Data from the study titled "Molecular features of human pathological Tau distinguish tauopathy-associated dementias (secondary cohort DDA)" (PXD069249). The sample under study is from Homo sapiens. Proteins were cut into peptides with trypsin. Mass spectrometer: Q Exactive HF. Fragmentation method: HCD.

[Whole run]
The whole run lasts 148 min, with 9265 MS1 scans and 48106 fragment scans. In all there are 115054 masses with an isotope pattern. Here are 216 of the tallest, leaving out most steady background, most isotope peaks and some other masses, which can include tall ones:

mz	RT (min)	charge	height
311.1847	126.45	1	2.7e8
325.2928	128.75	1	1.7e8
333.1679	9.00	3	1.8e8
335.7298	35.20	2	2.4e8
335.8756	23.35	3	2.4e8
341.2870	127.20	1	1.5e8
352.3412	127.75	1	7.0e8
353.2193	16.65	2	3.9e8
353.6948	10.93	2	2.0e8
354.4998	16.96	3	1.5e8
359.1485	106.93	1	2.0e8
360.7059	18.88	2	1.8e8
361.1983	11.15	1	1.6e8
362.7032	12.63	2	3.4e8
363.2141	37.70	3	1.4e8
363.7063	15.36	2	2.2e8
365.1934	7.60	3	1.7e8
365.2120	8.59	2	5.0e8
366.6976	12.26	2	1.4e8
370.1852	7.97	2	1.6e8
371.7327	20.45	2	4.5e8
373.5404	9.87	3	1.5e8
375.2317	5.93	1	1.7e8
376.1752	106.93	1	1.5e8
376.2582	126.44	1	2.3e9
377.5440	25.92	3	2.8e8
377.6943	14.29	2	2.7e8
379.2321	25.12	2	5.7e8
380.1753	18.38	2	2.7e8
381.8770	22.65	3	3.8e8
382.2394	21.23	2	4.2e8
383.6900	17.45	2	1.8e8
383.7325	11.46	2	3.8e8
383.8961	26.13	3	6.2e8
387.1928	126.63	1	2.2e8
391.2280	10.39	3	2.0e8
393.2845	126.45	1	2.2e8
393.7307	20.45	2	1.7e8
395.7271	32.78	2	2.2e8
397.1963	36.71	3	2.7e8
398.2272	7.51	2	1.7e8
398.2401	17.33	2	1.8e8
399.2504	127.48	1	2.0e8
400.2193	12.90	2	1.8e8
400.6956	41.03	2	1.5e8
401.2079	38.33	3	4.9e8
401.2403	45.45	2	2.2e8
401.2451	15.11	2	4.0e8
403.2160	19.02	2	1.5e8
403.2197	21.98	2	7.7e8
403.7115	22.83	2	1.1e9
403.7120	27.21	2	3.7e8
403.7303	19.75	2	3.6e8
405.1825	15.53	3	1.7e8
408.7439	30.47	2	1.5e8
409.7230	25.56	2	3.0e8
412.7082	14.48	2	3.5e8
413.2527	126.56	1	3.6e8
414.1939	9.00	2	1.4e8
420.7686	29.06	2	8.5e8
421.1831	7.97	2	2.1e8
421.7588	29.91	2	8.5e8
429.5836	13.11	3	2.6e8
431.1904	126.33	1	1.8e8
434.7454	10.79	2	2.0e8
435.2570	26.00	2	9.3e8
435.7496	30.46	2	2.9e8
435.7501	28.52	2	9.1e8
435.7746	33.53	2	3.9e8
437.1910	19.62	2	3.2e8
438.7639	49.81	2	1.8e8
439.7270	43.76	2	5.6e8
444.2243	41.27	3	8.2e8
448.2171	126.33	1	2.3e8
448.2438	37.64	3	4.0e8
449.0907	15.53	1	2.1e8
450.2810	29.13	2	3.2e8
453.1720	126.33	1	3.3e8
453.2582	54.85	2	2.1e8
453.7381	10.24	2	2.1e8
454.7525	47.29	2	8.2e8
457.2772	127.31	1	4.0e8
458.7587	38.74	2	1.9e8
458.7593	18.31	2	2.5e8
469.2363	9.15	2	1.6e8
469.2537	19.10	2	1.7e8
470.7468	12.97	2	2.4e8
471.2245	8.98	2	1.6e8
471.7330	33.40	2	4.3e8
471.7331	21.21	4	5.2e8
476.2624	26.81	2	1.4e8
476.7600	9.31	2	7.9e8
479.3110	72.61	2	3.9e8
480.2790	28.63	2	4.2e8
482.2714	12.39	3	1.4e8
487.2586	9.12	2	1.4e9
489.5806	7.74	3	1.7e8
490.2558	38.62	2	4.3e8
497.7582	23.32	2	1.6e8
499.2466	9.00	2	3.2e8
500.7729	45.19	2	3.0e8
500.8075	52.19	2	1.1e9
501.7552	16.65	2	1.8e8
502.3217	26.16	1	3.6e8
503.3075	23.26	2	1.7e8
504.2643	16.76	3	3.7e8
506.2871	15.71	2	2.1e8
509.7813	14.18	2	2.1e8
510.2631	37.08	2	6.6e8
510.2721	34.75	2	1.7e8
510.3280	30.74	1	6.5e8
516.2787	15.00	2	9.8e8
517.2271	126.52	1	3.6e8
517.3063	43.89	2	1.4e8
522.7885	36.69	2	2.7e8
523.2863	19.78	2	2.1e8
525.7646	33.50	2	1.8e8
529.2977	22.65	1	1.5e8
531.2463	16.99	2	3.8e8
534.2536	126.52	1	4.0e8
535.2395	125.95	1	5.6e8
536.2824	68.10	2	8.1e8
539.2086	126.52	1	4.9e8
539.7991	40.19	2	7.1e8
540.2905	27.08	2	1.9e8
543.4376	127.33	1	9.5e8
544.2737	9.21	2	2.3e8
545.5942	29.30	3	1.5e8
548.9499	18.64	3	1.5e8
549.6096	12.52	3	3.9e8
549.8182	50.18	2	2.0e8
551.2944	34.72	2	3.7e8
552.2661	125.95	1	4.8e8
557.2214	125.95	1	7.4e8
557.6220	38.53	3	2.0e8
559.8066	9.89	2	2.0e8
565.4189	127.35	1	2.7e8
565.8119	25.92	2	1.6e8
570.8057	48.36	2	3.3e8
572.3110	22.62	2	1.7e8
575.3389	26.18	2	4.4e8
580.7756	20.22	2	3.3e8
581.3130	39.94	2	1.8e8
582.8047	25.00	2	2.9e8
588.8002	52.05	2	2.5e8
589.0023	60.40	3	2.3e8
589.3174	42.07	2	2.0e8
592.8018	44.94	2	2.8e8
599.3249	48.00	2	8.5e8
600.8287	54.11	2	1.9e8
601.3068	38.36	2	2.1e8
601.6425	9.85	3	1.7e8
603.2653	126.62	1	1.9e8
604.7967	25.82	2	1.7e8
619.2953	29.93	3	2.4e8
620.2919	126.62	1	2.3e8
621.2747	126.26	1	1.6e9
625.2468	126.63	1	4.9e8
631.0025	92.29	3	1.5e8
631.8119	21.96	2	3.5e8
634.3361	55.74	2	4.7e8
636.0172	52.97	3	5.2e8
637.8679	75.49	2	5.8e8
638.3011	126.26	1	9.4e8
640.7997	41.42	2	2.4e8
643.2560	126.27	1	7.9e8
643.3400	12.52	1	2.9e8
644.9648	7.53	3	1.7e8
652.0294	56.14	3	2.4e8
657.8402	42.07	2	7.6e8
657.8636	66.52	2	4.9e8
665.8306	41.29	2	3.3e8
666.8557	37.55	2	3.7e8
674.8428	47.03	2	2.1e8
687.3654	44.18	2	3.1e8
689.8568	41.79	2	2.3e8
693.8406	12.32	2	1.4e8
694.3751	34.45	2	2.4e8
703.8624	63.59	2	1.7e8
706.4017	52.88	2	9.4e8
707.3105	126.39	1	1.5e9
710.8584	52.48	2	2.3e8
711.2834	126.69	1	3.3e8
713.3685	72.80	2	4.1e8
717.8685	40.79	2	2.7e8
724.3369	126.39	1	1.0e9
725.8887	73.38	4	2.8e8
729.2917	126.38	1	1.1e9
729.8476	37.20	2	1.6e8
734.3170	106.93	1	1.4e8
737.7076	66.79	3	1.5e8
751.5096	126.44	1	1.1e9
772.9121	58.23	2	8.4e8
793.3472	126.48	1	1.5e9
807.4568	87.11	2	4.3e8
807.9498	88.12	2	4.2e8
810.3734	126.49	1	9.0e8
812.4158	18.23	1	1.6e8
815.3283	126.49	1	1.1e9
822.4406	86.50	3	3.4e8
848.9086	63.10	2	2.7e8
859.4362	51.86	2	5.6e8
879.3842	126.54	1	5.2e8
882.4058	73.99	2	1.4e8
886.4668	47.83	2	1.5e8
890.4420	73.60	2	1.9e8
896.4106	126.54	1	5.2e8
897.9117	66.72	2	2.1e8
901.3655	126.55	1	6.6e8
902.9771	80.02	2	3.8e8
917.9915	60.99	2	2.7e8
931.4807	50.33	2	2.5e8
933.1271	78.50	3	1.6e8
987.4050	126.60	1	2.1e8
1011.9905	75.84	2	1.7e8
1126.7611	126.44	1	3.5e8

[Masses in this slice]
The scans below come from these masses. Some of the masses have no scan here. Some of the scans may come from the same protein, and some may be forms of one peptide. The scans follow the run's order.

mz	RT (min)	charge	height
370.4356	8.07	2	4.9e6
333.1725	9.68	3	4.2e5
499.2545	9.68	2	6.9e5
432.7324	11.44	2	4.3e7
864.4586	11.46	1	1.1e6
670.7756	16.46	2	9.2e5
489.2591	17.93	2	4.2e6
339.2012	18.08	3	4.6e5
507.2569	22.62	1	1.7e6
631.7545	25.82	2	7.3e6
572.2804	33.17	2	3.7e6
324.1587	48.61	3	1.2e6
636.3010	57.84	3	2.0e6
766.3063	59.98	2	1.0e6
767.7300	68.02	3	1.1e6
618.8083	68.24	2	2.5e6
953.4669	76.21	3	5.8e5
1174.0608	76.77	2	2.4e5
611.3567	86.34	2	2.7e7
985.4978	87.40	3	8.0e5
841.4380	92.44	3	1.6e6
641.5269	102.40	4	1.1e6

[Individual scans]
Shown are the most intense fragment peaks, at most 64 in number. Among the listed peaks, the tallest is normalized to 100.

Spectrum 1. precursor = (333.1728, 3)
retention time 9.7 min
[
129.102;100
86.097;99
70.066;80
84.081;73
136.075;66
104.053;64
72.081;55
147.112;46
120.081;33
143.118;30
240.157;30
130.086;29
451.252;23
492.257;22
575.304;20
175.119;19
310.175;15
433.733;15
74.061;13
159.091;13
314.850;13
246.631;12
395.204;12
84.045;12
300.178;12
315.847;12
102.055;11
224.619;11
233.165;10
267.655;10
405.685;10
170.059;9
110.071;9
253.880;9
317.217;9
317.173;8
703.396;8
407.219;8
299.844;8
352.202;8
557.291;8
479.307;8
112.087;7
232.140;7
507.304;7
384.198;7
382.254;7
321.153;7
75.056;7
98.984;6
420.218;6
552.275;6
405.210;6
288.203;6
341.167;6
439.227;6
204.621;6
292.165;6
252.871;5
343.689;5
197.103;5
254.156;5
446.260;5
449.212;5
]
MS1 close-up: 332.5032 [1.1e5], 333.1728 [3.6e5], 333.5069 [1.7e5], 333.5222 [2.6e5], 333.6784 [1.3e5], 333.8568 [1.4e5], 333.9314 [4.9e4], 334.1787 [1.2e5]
Ion assignments:
147.112  y1+
74.061  y1++
317.217  y3+
446.260  y4+
575.304  y5+
703.396  y6+
352.202  y6++
433.733  y7++
129.102  y1-H2O+
130.086  y1-NH3+
557.291  y5-H2O+
343.689  y6-NH3++
84.045  E-H2O immonium
84.081  K-NH3 immonium
86.097  L/I immonium
102.055  E immonium
104.053  M immonium
136.075  Y immonium
First choice: MYKEEGLK
How sure: 99%

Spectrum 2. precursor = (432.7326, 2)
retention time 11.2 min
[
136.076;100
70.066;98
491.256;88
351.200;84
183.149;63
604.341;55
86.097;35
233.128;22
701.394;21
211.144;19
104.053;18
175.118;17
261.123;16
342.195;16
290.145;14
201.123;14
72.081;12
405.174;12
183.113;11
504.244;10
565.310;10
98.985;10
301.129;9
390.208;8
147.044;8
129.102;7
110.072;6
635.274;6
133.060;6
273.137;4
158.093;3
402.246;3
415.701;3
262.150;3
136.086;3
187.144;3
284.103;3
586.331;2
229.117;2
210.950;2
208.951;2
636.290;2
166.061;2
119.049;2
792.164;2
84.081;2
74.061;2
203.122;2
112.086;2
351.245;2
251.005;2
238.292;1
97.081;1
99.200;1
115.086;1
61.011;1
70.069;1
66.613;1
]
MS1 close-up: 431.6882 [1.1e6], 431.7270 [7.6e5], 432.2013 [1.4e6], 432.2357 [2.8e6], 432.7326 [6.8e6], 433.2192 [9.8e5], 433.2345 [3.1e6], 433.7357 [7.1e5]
Ion assignments:
175.118  y1+
262.150  y2+
390.208  y3+
491.256  y4+
604.341  y5+
701.394  y6+
351.200  y6++
261.123  b2+
158.093  y1-NH3+
586.331  y5-H2O+
342.195  y6-H2O++
233.128  a2+
183.149  internal PI-CO
211.144  internal PI
70.066  P immonium
74.061  T immonium
86.097  L/I immonium
112.086  R-NH3 immonium
136.076  Y immonium
First choice: YPITQSR
How sure: 90%

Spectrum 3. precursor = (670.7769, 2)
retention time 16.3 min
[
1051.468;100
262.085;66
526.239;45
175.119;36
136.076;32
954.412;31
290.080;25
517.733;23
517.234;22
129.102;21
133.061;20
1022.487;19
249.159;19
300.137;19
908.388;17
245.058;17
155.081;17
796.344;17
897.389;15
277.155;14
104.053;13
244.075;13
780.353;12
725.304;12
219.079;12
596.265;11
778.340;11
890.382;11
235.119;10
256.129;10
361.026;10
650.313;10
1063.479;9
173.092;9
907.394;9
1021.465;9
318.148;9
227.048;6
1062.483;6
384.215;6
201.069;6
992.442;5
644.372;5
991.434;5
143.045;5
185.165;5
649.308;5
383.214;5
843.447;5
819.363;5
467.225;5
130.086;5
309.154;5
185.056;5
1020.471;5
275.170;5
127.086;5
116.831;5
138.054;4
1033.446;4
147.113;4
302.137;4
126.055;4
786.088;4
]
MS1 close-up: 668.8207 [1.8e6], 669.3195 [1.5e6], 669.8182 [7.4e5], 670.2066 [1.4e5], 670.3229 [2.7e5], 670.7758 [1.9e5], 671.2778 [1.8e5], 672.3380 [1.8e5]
Ion assignments:
175.119  y1+
467.225  y3+
596.265  y4+
725.304  y5+
796.344  y6+
897.389  y7+
954.412  y8+
1051.468  y9+
526.239  y9++
290.080  b2+
778.340  y6-H2O+
1033.446  y9-H2O+
517.234  y9-H2O++
262.085  a2+
127.086  internal PG-CO
155.081  internal PG
173.092  internal TA
256.129  internal PGT
302.137  internal TAE
136.076  Y immonium
517.733  y9-H2O++ M+1
First choice: DC[Propionamide]PGTAEEYER
How sure: 99%
Probably co-isolated: MSVIEEGDC[Propionamide]KR/2 at m/z 669.31, with b2+ 219.079, b3+ 318.148, y5+ 649.308, y7+ 907.394, y8+ 1020.471

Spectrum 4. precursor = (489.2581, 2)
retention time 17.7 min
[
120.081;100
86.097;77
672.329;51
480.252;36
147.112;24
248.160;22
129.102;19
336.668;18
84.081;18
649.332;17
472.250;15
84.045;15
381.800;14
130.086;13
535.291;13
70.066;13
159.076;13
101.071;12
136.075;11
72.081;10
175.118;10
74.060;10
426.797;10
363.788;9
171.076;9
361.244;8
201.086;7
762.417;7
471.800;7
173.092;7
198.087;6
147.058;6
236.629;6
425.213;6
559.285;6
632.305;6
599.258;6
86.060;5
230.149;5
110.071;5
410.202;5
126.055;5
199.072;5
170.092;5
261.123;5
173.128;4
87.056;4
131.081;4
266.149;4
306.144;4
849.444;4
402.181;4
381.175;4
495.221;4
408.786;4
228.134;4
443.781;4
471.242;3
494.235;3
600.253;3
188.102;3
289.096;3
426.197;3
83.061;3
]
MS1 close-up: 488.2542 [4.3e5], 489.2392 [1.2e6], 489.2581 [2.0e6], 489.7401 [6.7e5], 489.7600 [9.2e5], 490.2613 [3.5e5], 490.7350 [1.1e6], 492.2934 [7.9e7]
Ion assignments:
147.112  y1+
248.160  y2+
361.244  y3+
535.291  y4+
649.332  y5+
762.417  y6+
849.444  y7+
129.102  y1-H2O+
130.086  y1-NH3+
230.149  y2-H2O+
632.305  y5-NH3+
198.087  b2-H2O+
199.072  b2-NH3+
425.213  b4-H2O+
426.197  b4-NH3+
599.258  b5-H2O+
101.071  a1+
188.102  a2+
480.252  prec-H2O++
402.181  internal LNC[Propionamide]
74.060  T immonium
84.045  Q-NH3 immonium
84.081  K-NH3 immonium
86.097  L/I immonium
87.056  N immonium
First choice: QSLNC[Propionamide]LTK
How sure: 99%

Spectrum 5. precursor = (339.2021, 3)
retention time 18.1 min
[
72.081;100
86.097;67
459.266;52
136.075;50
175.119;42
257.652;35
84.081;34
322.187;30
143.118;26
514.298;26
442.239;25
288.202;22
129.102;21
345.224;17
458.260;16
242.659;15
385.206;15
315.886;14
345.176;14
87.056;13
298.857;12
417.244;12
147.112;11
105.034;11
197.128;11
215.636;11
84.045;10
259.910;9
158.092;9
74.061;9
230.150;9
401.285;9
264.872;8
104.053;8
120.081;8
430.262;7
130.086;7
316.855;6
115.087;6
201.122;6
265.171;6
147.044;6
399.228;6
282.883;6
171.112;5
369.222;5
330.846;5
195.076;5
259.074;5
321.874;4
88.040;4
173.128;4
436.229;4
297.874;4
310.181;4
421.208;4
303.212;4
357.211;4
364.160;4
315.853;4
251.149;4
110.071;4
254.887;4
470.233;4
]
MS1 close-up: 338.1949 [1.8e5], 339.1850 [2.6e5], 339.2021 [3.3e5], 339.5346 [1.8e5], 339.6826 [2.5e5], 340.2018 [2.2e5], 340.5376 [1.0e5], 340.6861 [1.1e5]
Ion assignments:
175.119  y1+
288.202  y2+
345.224  y3+
459.266  y4+
230.150  b2+
345.176  b3+
458.260  b4+
158.092  y1-NH3+
442.239  y4-NH3+
74.061  a1+
430.262  a4+
143.118  internal GL-CO
171.112  internal GL
357.211  internal KDI
72.081  V immonium
84.081  K-NH3 immonium
86.097  L/I immonium
87.056  N immonium
88.040  D immonium
First choice: TKDIVNGLR
How sure: 99%

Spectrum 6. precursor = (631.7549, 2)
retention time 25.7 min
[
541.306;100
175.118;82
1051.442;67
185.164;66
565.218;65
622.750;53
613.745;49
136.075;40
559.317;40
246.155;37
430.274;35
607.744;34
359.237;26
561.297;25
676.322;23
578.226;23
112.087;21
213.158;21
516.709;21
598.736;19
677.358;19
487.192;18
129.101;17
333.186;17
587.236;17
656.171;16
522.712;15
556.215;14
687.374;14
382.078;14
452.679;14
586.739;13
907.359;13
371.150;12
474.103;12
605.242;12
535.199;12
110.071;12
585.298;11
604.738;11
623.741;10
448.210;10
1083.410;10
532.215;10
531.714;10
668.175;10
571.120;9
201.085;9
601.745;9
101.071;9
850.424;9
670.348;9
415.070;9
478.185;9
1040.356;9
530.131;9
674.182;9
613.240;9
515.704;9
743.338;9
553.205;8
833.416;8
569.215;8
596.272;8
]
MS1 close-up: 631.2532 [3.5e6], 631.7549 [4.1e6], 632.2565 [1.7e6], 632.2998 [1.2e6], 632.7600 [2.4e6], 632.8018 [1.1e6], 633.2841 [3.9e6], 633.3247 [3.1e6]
Ion assignments: no assignments
First choice: unassigned

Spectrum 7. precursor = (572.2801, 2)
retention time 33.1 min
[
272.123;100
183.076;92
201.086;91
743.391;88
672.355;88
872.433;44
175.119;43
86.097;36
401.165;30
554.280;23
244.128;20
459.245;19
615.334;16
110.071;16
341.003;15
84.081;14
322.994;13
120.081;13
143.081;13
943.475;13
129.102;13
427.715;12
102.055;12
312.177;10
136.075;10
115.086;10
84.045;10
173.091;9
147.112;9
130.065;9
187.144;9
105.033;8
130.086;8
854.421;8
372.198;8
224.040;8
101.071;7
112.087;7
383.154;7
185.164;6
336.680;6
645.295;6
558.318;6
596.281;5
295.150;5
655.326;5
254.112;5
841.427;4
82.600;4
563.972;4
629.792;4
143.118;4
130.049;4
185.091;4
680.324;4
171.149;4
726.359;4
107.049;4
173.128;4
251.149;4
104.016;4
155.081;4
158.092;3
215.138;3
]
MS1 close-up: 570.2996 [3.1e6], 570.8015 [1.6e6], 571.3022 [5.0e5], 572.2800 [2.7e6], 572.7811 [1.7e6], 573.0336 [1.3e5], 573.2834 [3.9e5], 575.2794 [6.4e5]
Ion assignments:
175.119  y1+
312.177  y2+
459.245  y3+
558.318  y4+
615.334  y5+
672.355  y6+
336.680  y6++
743.391  y7+
372.198  y7++
872.433  y8+
943.475  y9+
130.049  b1+
201.086  b2+
272.123  b3+
401.165  b4+
158.092  y1-NH3+
295.150  y2-NH3+
655.326  y6-NH3+
726.359  y7-NH3+
854.421  y8-H2O+
427.715  y8-H2O++
183.076  b2-H2O+
254.112  b3-H2O+
383.154  b4-H2O+
102.055  a1+
173.091  a2+
244.128  a3+
115.086  internal AA-CO
143.081  internal AA
84.045  E-H2O immonium
110.071  H immonium
112.087  R-NH3 immonium
120.081  F immonium
First choice: [Acetyl]-SAAEAGGVFHR
How sure: 99%

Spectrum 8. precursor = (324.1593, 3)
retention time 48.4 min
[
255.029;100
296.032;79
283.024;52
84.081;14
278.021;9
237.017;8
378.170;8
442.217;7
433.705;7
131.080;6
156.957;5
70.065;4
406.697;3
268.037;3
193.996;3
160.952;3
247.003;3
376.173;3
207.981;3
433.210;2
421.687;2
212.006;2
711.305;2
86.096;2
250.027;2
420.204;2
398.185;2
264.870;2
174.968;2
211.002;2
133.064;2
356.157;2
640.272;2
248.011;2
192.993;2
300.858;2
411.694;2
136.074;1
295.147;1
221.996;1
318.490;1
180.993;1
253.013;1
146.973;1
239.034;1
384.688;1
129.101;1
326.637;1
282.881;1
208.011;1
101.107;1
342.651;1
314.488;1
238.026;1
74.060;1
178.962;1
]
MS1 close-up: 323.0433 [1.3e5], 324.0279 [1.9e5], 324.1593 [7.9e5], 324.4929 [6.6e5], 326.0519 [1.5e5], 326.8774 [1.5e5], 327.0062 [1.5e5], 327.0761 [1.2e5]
Ion assignments:
74.060  y1++
378.170  y6++
421.687  y7++
129.101  y1-H2O+
101.107  a1+
318.490  prec-NH3+++
84.081  K-NH3 immonium
136.074  Y immonium
First choice: KSGYQMEK
How sure: 85%

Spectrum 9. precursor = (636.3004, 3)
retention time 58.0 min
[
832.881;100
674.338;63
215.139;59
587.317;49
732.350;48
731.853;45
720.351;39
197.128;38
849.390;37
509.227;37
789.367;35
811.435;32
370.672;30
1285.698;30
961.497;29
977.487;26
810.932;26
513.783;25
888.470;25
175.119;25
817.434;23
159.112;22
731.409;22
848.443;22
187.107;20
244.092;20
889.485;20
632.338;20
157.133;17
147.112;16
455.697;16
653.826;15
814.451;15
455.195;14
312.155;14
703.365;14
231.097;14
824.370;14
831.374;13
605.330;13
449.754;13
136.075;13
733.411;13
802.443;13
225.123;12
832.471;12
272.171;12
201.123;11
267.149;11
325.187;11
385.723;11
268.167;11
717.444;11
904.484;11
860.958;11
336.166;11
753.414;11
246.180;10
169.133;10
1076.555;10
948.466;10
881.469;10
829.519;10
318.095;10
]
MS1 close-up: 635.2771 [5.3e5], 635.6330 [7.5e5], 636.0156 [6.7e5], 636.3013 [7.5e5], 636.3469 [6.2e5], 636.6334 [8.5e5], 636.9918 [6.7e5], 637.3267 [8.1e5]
Ion assignments:
175.119  y1+
272.171  y2+
385.723  y6++
449.754  y7++
513.783  y8++
587.317  y9++
674.338  y10++
731.853  y11++
789.367  y12++
832.881  y13++
753.414  y6-NH3+
881.469  y7-NH3+
824.370  y13-NH3++
225.123  b2-H2O+
312.155  b3-H2O+
215.139  a2+
318.095  internal SDD
732.350  y11++ M+1
First choice: ELSDDC[Propionamide]FQQWGVRPR
How sure: 99%

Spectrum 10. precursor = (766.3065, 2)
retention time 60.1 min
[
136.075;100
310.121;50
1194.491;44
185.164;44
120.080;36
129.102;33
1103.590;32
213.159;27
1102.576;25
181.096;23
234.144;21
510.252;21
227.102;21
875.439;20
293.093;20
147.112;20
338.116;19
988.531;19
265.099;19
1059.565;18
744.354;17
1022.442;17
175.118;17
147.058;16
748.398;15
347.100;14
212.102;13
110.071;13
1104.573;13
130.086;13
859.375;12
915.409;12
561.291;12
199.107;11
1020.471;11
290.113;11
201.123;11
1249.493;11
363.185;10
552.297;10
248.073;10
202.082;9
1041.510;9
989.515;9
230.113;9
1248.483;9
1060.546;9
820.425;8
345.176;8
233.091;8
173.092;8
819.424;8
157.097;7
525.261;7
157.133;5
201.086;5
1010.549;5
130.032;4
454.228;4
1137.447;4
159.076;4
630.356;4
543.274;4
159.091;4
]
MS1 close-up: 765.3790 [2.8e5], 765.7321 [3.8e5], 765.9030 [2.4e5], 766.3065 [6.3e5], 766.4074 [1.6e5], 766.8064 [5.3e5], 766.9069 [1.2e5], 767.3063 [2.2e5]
Ion assignments:
147.112  y1+
234.144  y2+
363.185  y3+
510.252  y4+
744.354  y6+
859.375  y7+
1022.442  y8+
1194.491  y10+
338.116  b2+
129.102  y1-H2O+
130.086  y1-NH3+
345.176  y3-H2O+
310.121  a2+
347.100  internal C[Propionamide]GD
120.080  F immonium
136.075  Y immonium
First choice: YC[Propionamide]GDYDSFFESK
How sure: 99%

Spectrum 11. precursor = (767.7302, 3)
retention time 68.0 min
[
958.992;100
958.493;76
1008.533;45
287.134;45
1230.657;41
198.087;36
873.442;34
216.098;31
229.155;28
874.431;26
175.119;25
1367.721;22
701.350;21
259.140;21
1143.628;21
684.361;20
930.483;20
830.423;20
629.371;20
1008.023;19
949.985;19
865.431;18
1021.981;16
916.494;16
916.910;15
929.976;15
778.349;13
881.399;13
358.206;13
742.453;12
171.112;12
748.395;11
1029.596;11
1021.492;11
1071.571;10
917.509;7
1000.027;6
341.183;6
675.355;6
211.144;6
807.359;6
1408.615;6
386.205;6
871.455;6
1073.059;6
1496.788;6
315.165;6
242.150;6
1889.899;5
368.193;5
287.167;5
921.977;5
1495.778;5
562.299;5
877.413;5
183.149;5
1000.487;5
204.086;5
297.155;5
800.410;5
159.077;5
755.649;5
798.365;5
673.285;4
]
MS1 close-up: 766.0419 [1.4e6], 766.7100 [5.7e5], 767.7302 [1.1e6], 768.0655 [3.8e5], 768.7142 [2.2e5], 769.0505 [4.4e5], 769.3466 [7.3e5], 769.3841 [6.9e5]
Ion assignments:
175.119  y1+
629.371  y5+
742.453  y6+
916.494  y7+
1029.596  y8+
1143.628  y9+
1230.657  y10+
1367.721  y11+
684.361  y11++
1495.778  y13+
748.395  y13++
873.442  y15++
929.976  y16++
958.493  y17++
1008.023  y18++
159.077  b2+
216.098  b3+
287.134  b4+
386.205  b5+
675.355  y11-H2O++
949.985  y17-NH3++
198.087  b3-H2O+
368.193  b5-H2O+
259.140  a4+
358.206  a5+
171.112  internal AV
242.150  internal QL
297.155  internal SNL-H2O
315.165  internal SNL
930.483  y16++ M+1
958.992  y17++ M+1
1008.533  y18++ M+1
1496.788  y13+ M+1
First choice: ASGAVGLSYGAHSNLC[Propionamide]INQLVR
How sure: 99%

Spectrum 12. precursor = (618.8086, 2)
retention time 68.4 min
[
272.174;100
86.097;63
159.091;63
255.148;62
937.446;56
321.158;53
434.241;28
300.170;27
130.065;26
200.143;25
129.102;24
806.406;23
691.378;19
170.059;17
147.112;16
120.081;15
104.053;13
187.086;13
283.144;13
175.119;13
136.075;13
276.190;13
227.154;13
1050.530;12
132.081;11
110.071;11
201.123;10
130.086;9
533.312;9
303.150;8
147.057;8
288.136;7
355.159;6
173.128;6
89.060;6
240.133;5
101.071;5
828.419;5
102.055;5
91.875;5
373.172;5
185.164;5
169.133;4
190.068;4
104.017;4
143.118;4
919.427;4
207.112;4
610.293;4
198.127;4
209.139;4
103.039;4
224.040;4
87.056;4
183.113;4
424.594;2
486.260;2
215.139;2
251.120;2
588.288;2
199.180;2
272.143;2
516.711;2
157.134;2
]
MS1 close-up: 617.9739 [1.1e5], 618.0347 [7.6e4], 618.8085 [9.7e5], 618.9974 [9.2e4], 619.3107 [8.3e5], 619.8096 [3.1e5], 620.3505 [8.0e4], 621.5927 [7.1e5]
Ion assignments:
147.112  y1+
321.158  y2+
434.241  y3+
533.312  y4+
691.378  y6+
806.406  y7+
937.446  y8+
1050.530  y9+
300.170  b2+
129.102  y1-H2O+
130.086  y1-NH3+
303.150  y2-H2O+
919.427  y8-H2O+
272.174  a2+
610.293  prec-NH3++
173.128  internal TV-CO
183.113  internal TV-H2O
201.123  internal TV
288.136  internal LC[Propionamide]
373.172  internal DGTV
86.097  L/I immonium
104.053  M immonium
159.091  W immonium
First choice: WLMDGTVLC[Propionamide]K
How sure: 99%

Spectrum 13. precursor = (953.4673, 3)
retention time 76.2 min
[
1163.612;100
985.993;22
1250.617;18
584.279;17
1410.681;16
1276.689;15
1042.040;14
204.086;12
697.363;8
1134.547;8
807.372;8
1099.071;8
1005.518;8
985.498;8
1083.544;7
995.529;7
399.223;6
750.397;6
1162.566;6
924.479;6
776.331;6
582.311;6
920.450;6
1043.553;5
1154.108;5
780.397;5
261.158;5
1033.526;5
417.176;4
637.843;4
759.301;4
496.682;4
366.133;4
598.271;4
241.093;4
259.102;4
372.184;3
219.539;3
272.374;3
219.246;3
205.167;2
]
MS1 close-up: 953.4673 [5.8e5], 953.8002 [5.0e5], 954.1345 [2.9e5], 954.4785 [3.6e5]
Ion assignments:
261.158  y2+
584.279  y5+
697.363  y6+
924.479  y8+
995.529  y9+
1163.612  y11+
582.311  y11++
1276.689  y12+
985.498  y17++
1042.040  y18++
259.102  b3+
776.331  b7+
372.184  y3-H2O+
1033.526  y18-NH3++
1154.108  y20-H2O++
241.093  b3-H2O+
759.301  b7-NH3+
First choice: GSNTC[Propionamide]ELIFEDC[Propionamide]KIPAANILGHENK
How sure: 90%

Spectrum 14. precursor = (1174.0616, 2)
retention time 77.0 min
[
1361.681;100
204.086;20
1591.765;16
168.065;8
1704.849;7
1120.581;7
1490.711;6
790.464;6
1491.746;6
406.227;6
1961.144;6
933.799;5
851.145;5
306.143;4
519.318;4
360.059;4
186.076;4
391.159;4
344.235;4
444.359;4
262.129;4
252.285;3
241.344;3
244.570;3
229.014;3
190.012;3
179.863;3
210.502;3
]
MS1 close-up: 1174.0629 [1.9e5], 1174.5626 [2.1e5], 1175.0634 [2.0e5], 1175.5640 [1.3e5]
Ion assignments:
406.227  y4+
519.318  y5+
790.464  y8+
1120.581  y12+
1361.681  y15+
1490.711  y16+
1591.765  y17+
1704.849  y18+
306.143  b3+
First choice: FASYC[Propionamide]LTEPGSGSDAASLLTSAK
How sure: 90%

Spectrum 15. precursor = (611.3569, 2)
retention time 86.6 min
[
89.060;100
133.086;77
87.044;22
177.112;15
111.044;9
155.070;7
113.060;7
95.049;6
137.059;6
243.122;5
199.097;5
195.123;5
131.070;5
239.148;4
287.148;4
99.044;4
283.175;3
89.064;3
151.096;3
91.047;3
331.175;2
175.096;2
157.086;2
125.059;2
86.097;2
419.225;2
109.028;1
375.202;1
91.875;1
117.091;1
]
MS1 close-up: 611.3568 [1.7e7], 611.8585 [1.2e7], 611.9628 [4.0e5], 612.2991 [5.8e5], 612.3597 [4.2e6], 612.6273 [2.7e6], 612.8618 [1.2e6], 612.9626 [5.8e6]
Ion assignments: no assignments
First choice: unassigned

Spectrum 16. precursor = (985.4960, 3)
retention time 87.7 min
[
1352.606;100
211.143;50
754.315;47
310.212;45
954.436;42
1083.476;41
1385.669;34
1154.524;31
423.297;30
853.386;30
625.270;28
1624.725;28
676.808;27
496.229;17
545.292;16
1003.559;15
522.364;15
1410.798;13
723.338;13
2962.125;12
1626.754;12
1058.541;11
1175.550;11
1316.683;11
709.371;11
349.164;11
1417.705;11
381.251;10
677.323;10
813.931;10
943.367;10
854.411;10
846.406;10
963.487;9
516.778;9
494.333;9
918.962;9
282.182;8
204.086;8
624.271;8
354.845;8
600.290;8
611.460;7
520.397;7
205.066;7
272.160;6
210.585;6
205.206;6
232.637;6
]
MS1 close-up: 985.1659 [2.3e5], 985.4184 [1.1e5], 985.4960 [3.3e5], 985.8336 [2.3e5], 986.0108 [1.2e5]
Ion assignments:
349.164  y2+
496.229  y3+
625.270  y4+
754.315  y5+
853.386  y6+
954.436  y7+
1083.476  y8+
1154.524  y9+
1352.606  y11+
676.808  y11++
1624.725  y14+
282.182  b3+
494.333  b5+
211.143  internal IP
310.212  internal PLV
423.297  internal IPLV
522.364  internal PLVLV
First choice: AIPLVLVSGNHDIGNTPTAETVEEFC[Propionamide]R isolated at M+1
How sure: 60%
Alternative assignments: AIPLVLVSGN[Deamidated]HDIGNTPTAETVEEFC[Propionamide]R, 25%
A deamidated peptide is hard to tell from a heavier isotope of the unmodified one.

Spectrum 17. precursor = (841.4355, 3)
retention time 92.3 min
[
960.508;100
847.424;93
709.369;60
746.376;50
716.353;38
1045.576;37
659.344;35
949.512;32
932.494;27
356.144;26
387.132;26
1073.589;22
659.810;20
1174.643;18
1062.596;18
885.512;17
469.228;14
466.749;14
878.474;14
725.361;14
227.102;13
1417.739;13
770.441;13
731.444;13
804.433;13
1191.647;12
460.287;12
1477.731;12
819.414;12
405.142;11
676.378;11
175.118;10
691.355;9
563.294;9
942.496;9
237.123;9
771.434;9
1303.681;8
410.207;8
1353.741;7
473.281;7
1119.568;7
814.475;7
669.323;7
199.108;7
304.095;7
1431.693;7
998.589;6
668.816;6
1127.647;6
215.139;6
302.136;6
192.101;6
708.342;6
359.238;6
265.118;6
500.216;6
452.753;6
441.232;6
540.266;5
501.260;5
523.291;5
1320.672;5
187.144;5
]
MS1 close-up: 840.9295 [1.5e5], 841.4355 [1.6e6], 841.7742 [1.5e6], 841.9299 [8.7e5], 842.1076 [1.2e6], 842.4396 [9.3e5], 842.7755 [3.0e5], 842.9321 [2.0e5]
Ion assignments:
175.118  y1+
359.238  y3+
473.281  y4+
659.344  y6+
746.376  y7+
847.424  y8+
960.508  y9+
1073.589  y10+
1174.643  y11+
1303.681  y12+
1477.731  y13+
563.294  b5+
676.378  b6+
804.433  b7+
932.494  b8+
466.749  b8++
1045.576  b9+
523.291  b9++
725.361  b12++
942.496  y9-H2O+
1431.693  b12-H2O+
716.353  b12-H2O++
187.144  internal TI-CO
215.139  internal TI
304.095  internal C[Propionamide]E
387.132  internal C[Propionamide]ET-H2O
405.142  internal C[Propionamide]ET
691.355  internal PQSHIQ
First choice: IPQSHIQQIC[Propionamide]ETILTSGENLAR
How sure: 99%
Probably co-isolated: YTPEEIAM[Oxidation]ATVTALR/2 at m/z 841.43, with b2+ 265.118, y4+ 460.287, y7+ 731.444, y8+ 878.474, y9+ 949.512, y10+ 1062.596, y12+ 1320.672, y13+ 1417.739

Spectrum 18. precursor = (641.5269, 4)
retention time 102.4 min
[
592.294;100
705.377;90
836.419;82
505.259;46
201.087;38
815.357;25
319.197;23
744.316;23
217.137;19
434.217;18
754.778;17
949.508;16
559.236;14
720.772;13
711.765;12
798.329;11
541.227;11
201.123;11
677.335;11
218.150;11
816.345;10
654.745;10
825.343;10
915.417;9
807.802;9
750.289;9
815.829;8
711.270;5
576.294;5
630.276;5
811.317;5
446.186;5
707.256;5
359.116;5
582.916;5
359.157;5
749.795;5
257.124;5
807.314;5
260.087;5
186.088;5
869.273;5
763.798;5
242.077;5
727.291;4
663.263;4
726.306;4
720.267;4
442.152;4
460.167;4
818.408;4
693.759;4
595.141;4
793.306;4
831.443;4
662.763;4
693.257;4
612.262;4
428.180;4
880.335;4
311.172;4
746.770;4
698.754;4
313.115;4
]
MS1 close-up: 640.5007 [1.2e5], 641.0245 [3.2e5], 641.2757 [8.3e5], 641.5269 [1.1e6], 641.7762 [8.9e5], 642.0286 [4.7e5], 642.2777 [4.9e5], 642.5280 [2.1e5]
Ion assignments: no assignments
First choice: unidentified

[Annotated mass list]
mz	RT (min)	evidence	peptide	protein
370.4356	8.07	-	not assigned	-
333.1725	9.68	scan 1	MYKEEGLK	SLC25A3
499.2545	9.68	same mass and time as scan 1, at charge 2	MYKEEGLK	SLC25A3
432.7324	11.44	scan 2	YPITQSR	-
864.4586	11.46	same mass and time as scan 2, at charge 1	YPITQSR	-
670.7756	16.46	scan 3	DC[Propionamide]PGTAEEYER	CYFIP2
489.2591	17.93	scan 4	QSLNC[Propionamide]LTK	LANCL1
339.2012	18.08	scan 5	TKDIVNGLR	CAPZB
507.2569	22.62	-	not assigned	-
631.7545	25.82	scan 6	not assigned	-
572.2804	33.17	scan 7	[Acetyl]-SAAEAGGVFHR	CPPED1
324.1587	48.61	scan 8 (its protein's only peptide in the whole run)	KSGYQMEK	TRNT1 (rests on one peptide)
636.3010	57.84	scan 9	ELSDDC[Propionamide]FQQWGVRPR	PRCP
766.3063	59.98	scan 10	YC[Propionamide]GDYDSFFESK	SH3BGRL2
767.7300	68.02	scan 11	ASGAVGLSYGAHSNLC[Propionamide]INQLVR	IVD
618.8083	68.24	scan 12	WLMDGTVLC[Propionamide]K	TAGLN3
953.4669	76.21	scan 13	GSNTC[Propionamide]ELIFEDC[Propionamide]KIPAANILGHENK	IVD
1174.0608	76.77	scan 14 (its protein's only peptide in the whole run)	FASYC[Propionamide]LTEPGSGSDAASLLTSAK	ACAD8 (rests on one peptide)
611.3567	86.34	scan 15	not assigned	-
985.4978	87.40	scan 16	AIPLVLVSGNHDIGNTPTAETVEEFC[Propionamide]R isolated at M+1 (uncertain)	CPPED1
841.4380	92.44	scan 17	IPQSHIQQIC[Propionamide]ETILTSGENLAR	LANCL1
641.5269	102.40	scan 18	not assigned	-

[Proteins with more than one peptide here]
- Scans 4 and 17: 2 peptides of Glutathione S-transferase LANCL1 (LANCL1, O43813). These scans cover residues 94-101 and 174-195 of its 399 residues.
- Scans 7 and 16: 2 peptides of Serine/threonine-protein phosphatase CPPED1 (CPPED1, Q9BRF8). These scans cover residues 2-12 and 118-144 of its 314 residues.
- Scans 11 and 13: 2 peptides of Isovaleryl-CoA dehydrogenase, mitochondrial (IVD, P26440). These scans cover residues 121-142 and 250-274 of its 426 residues.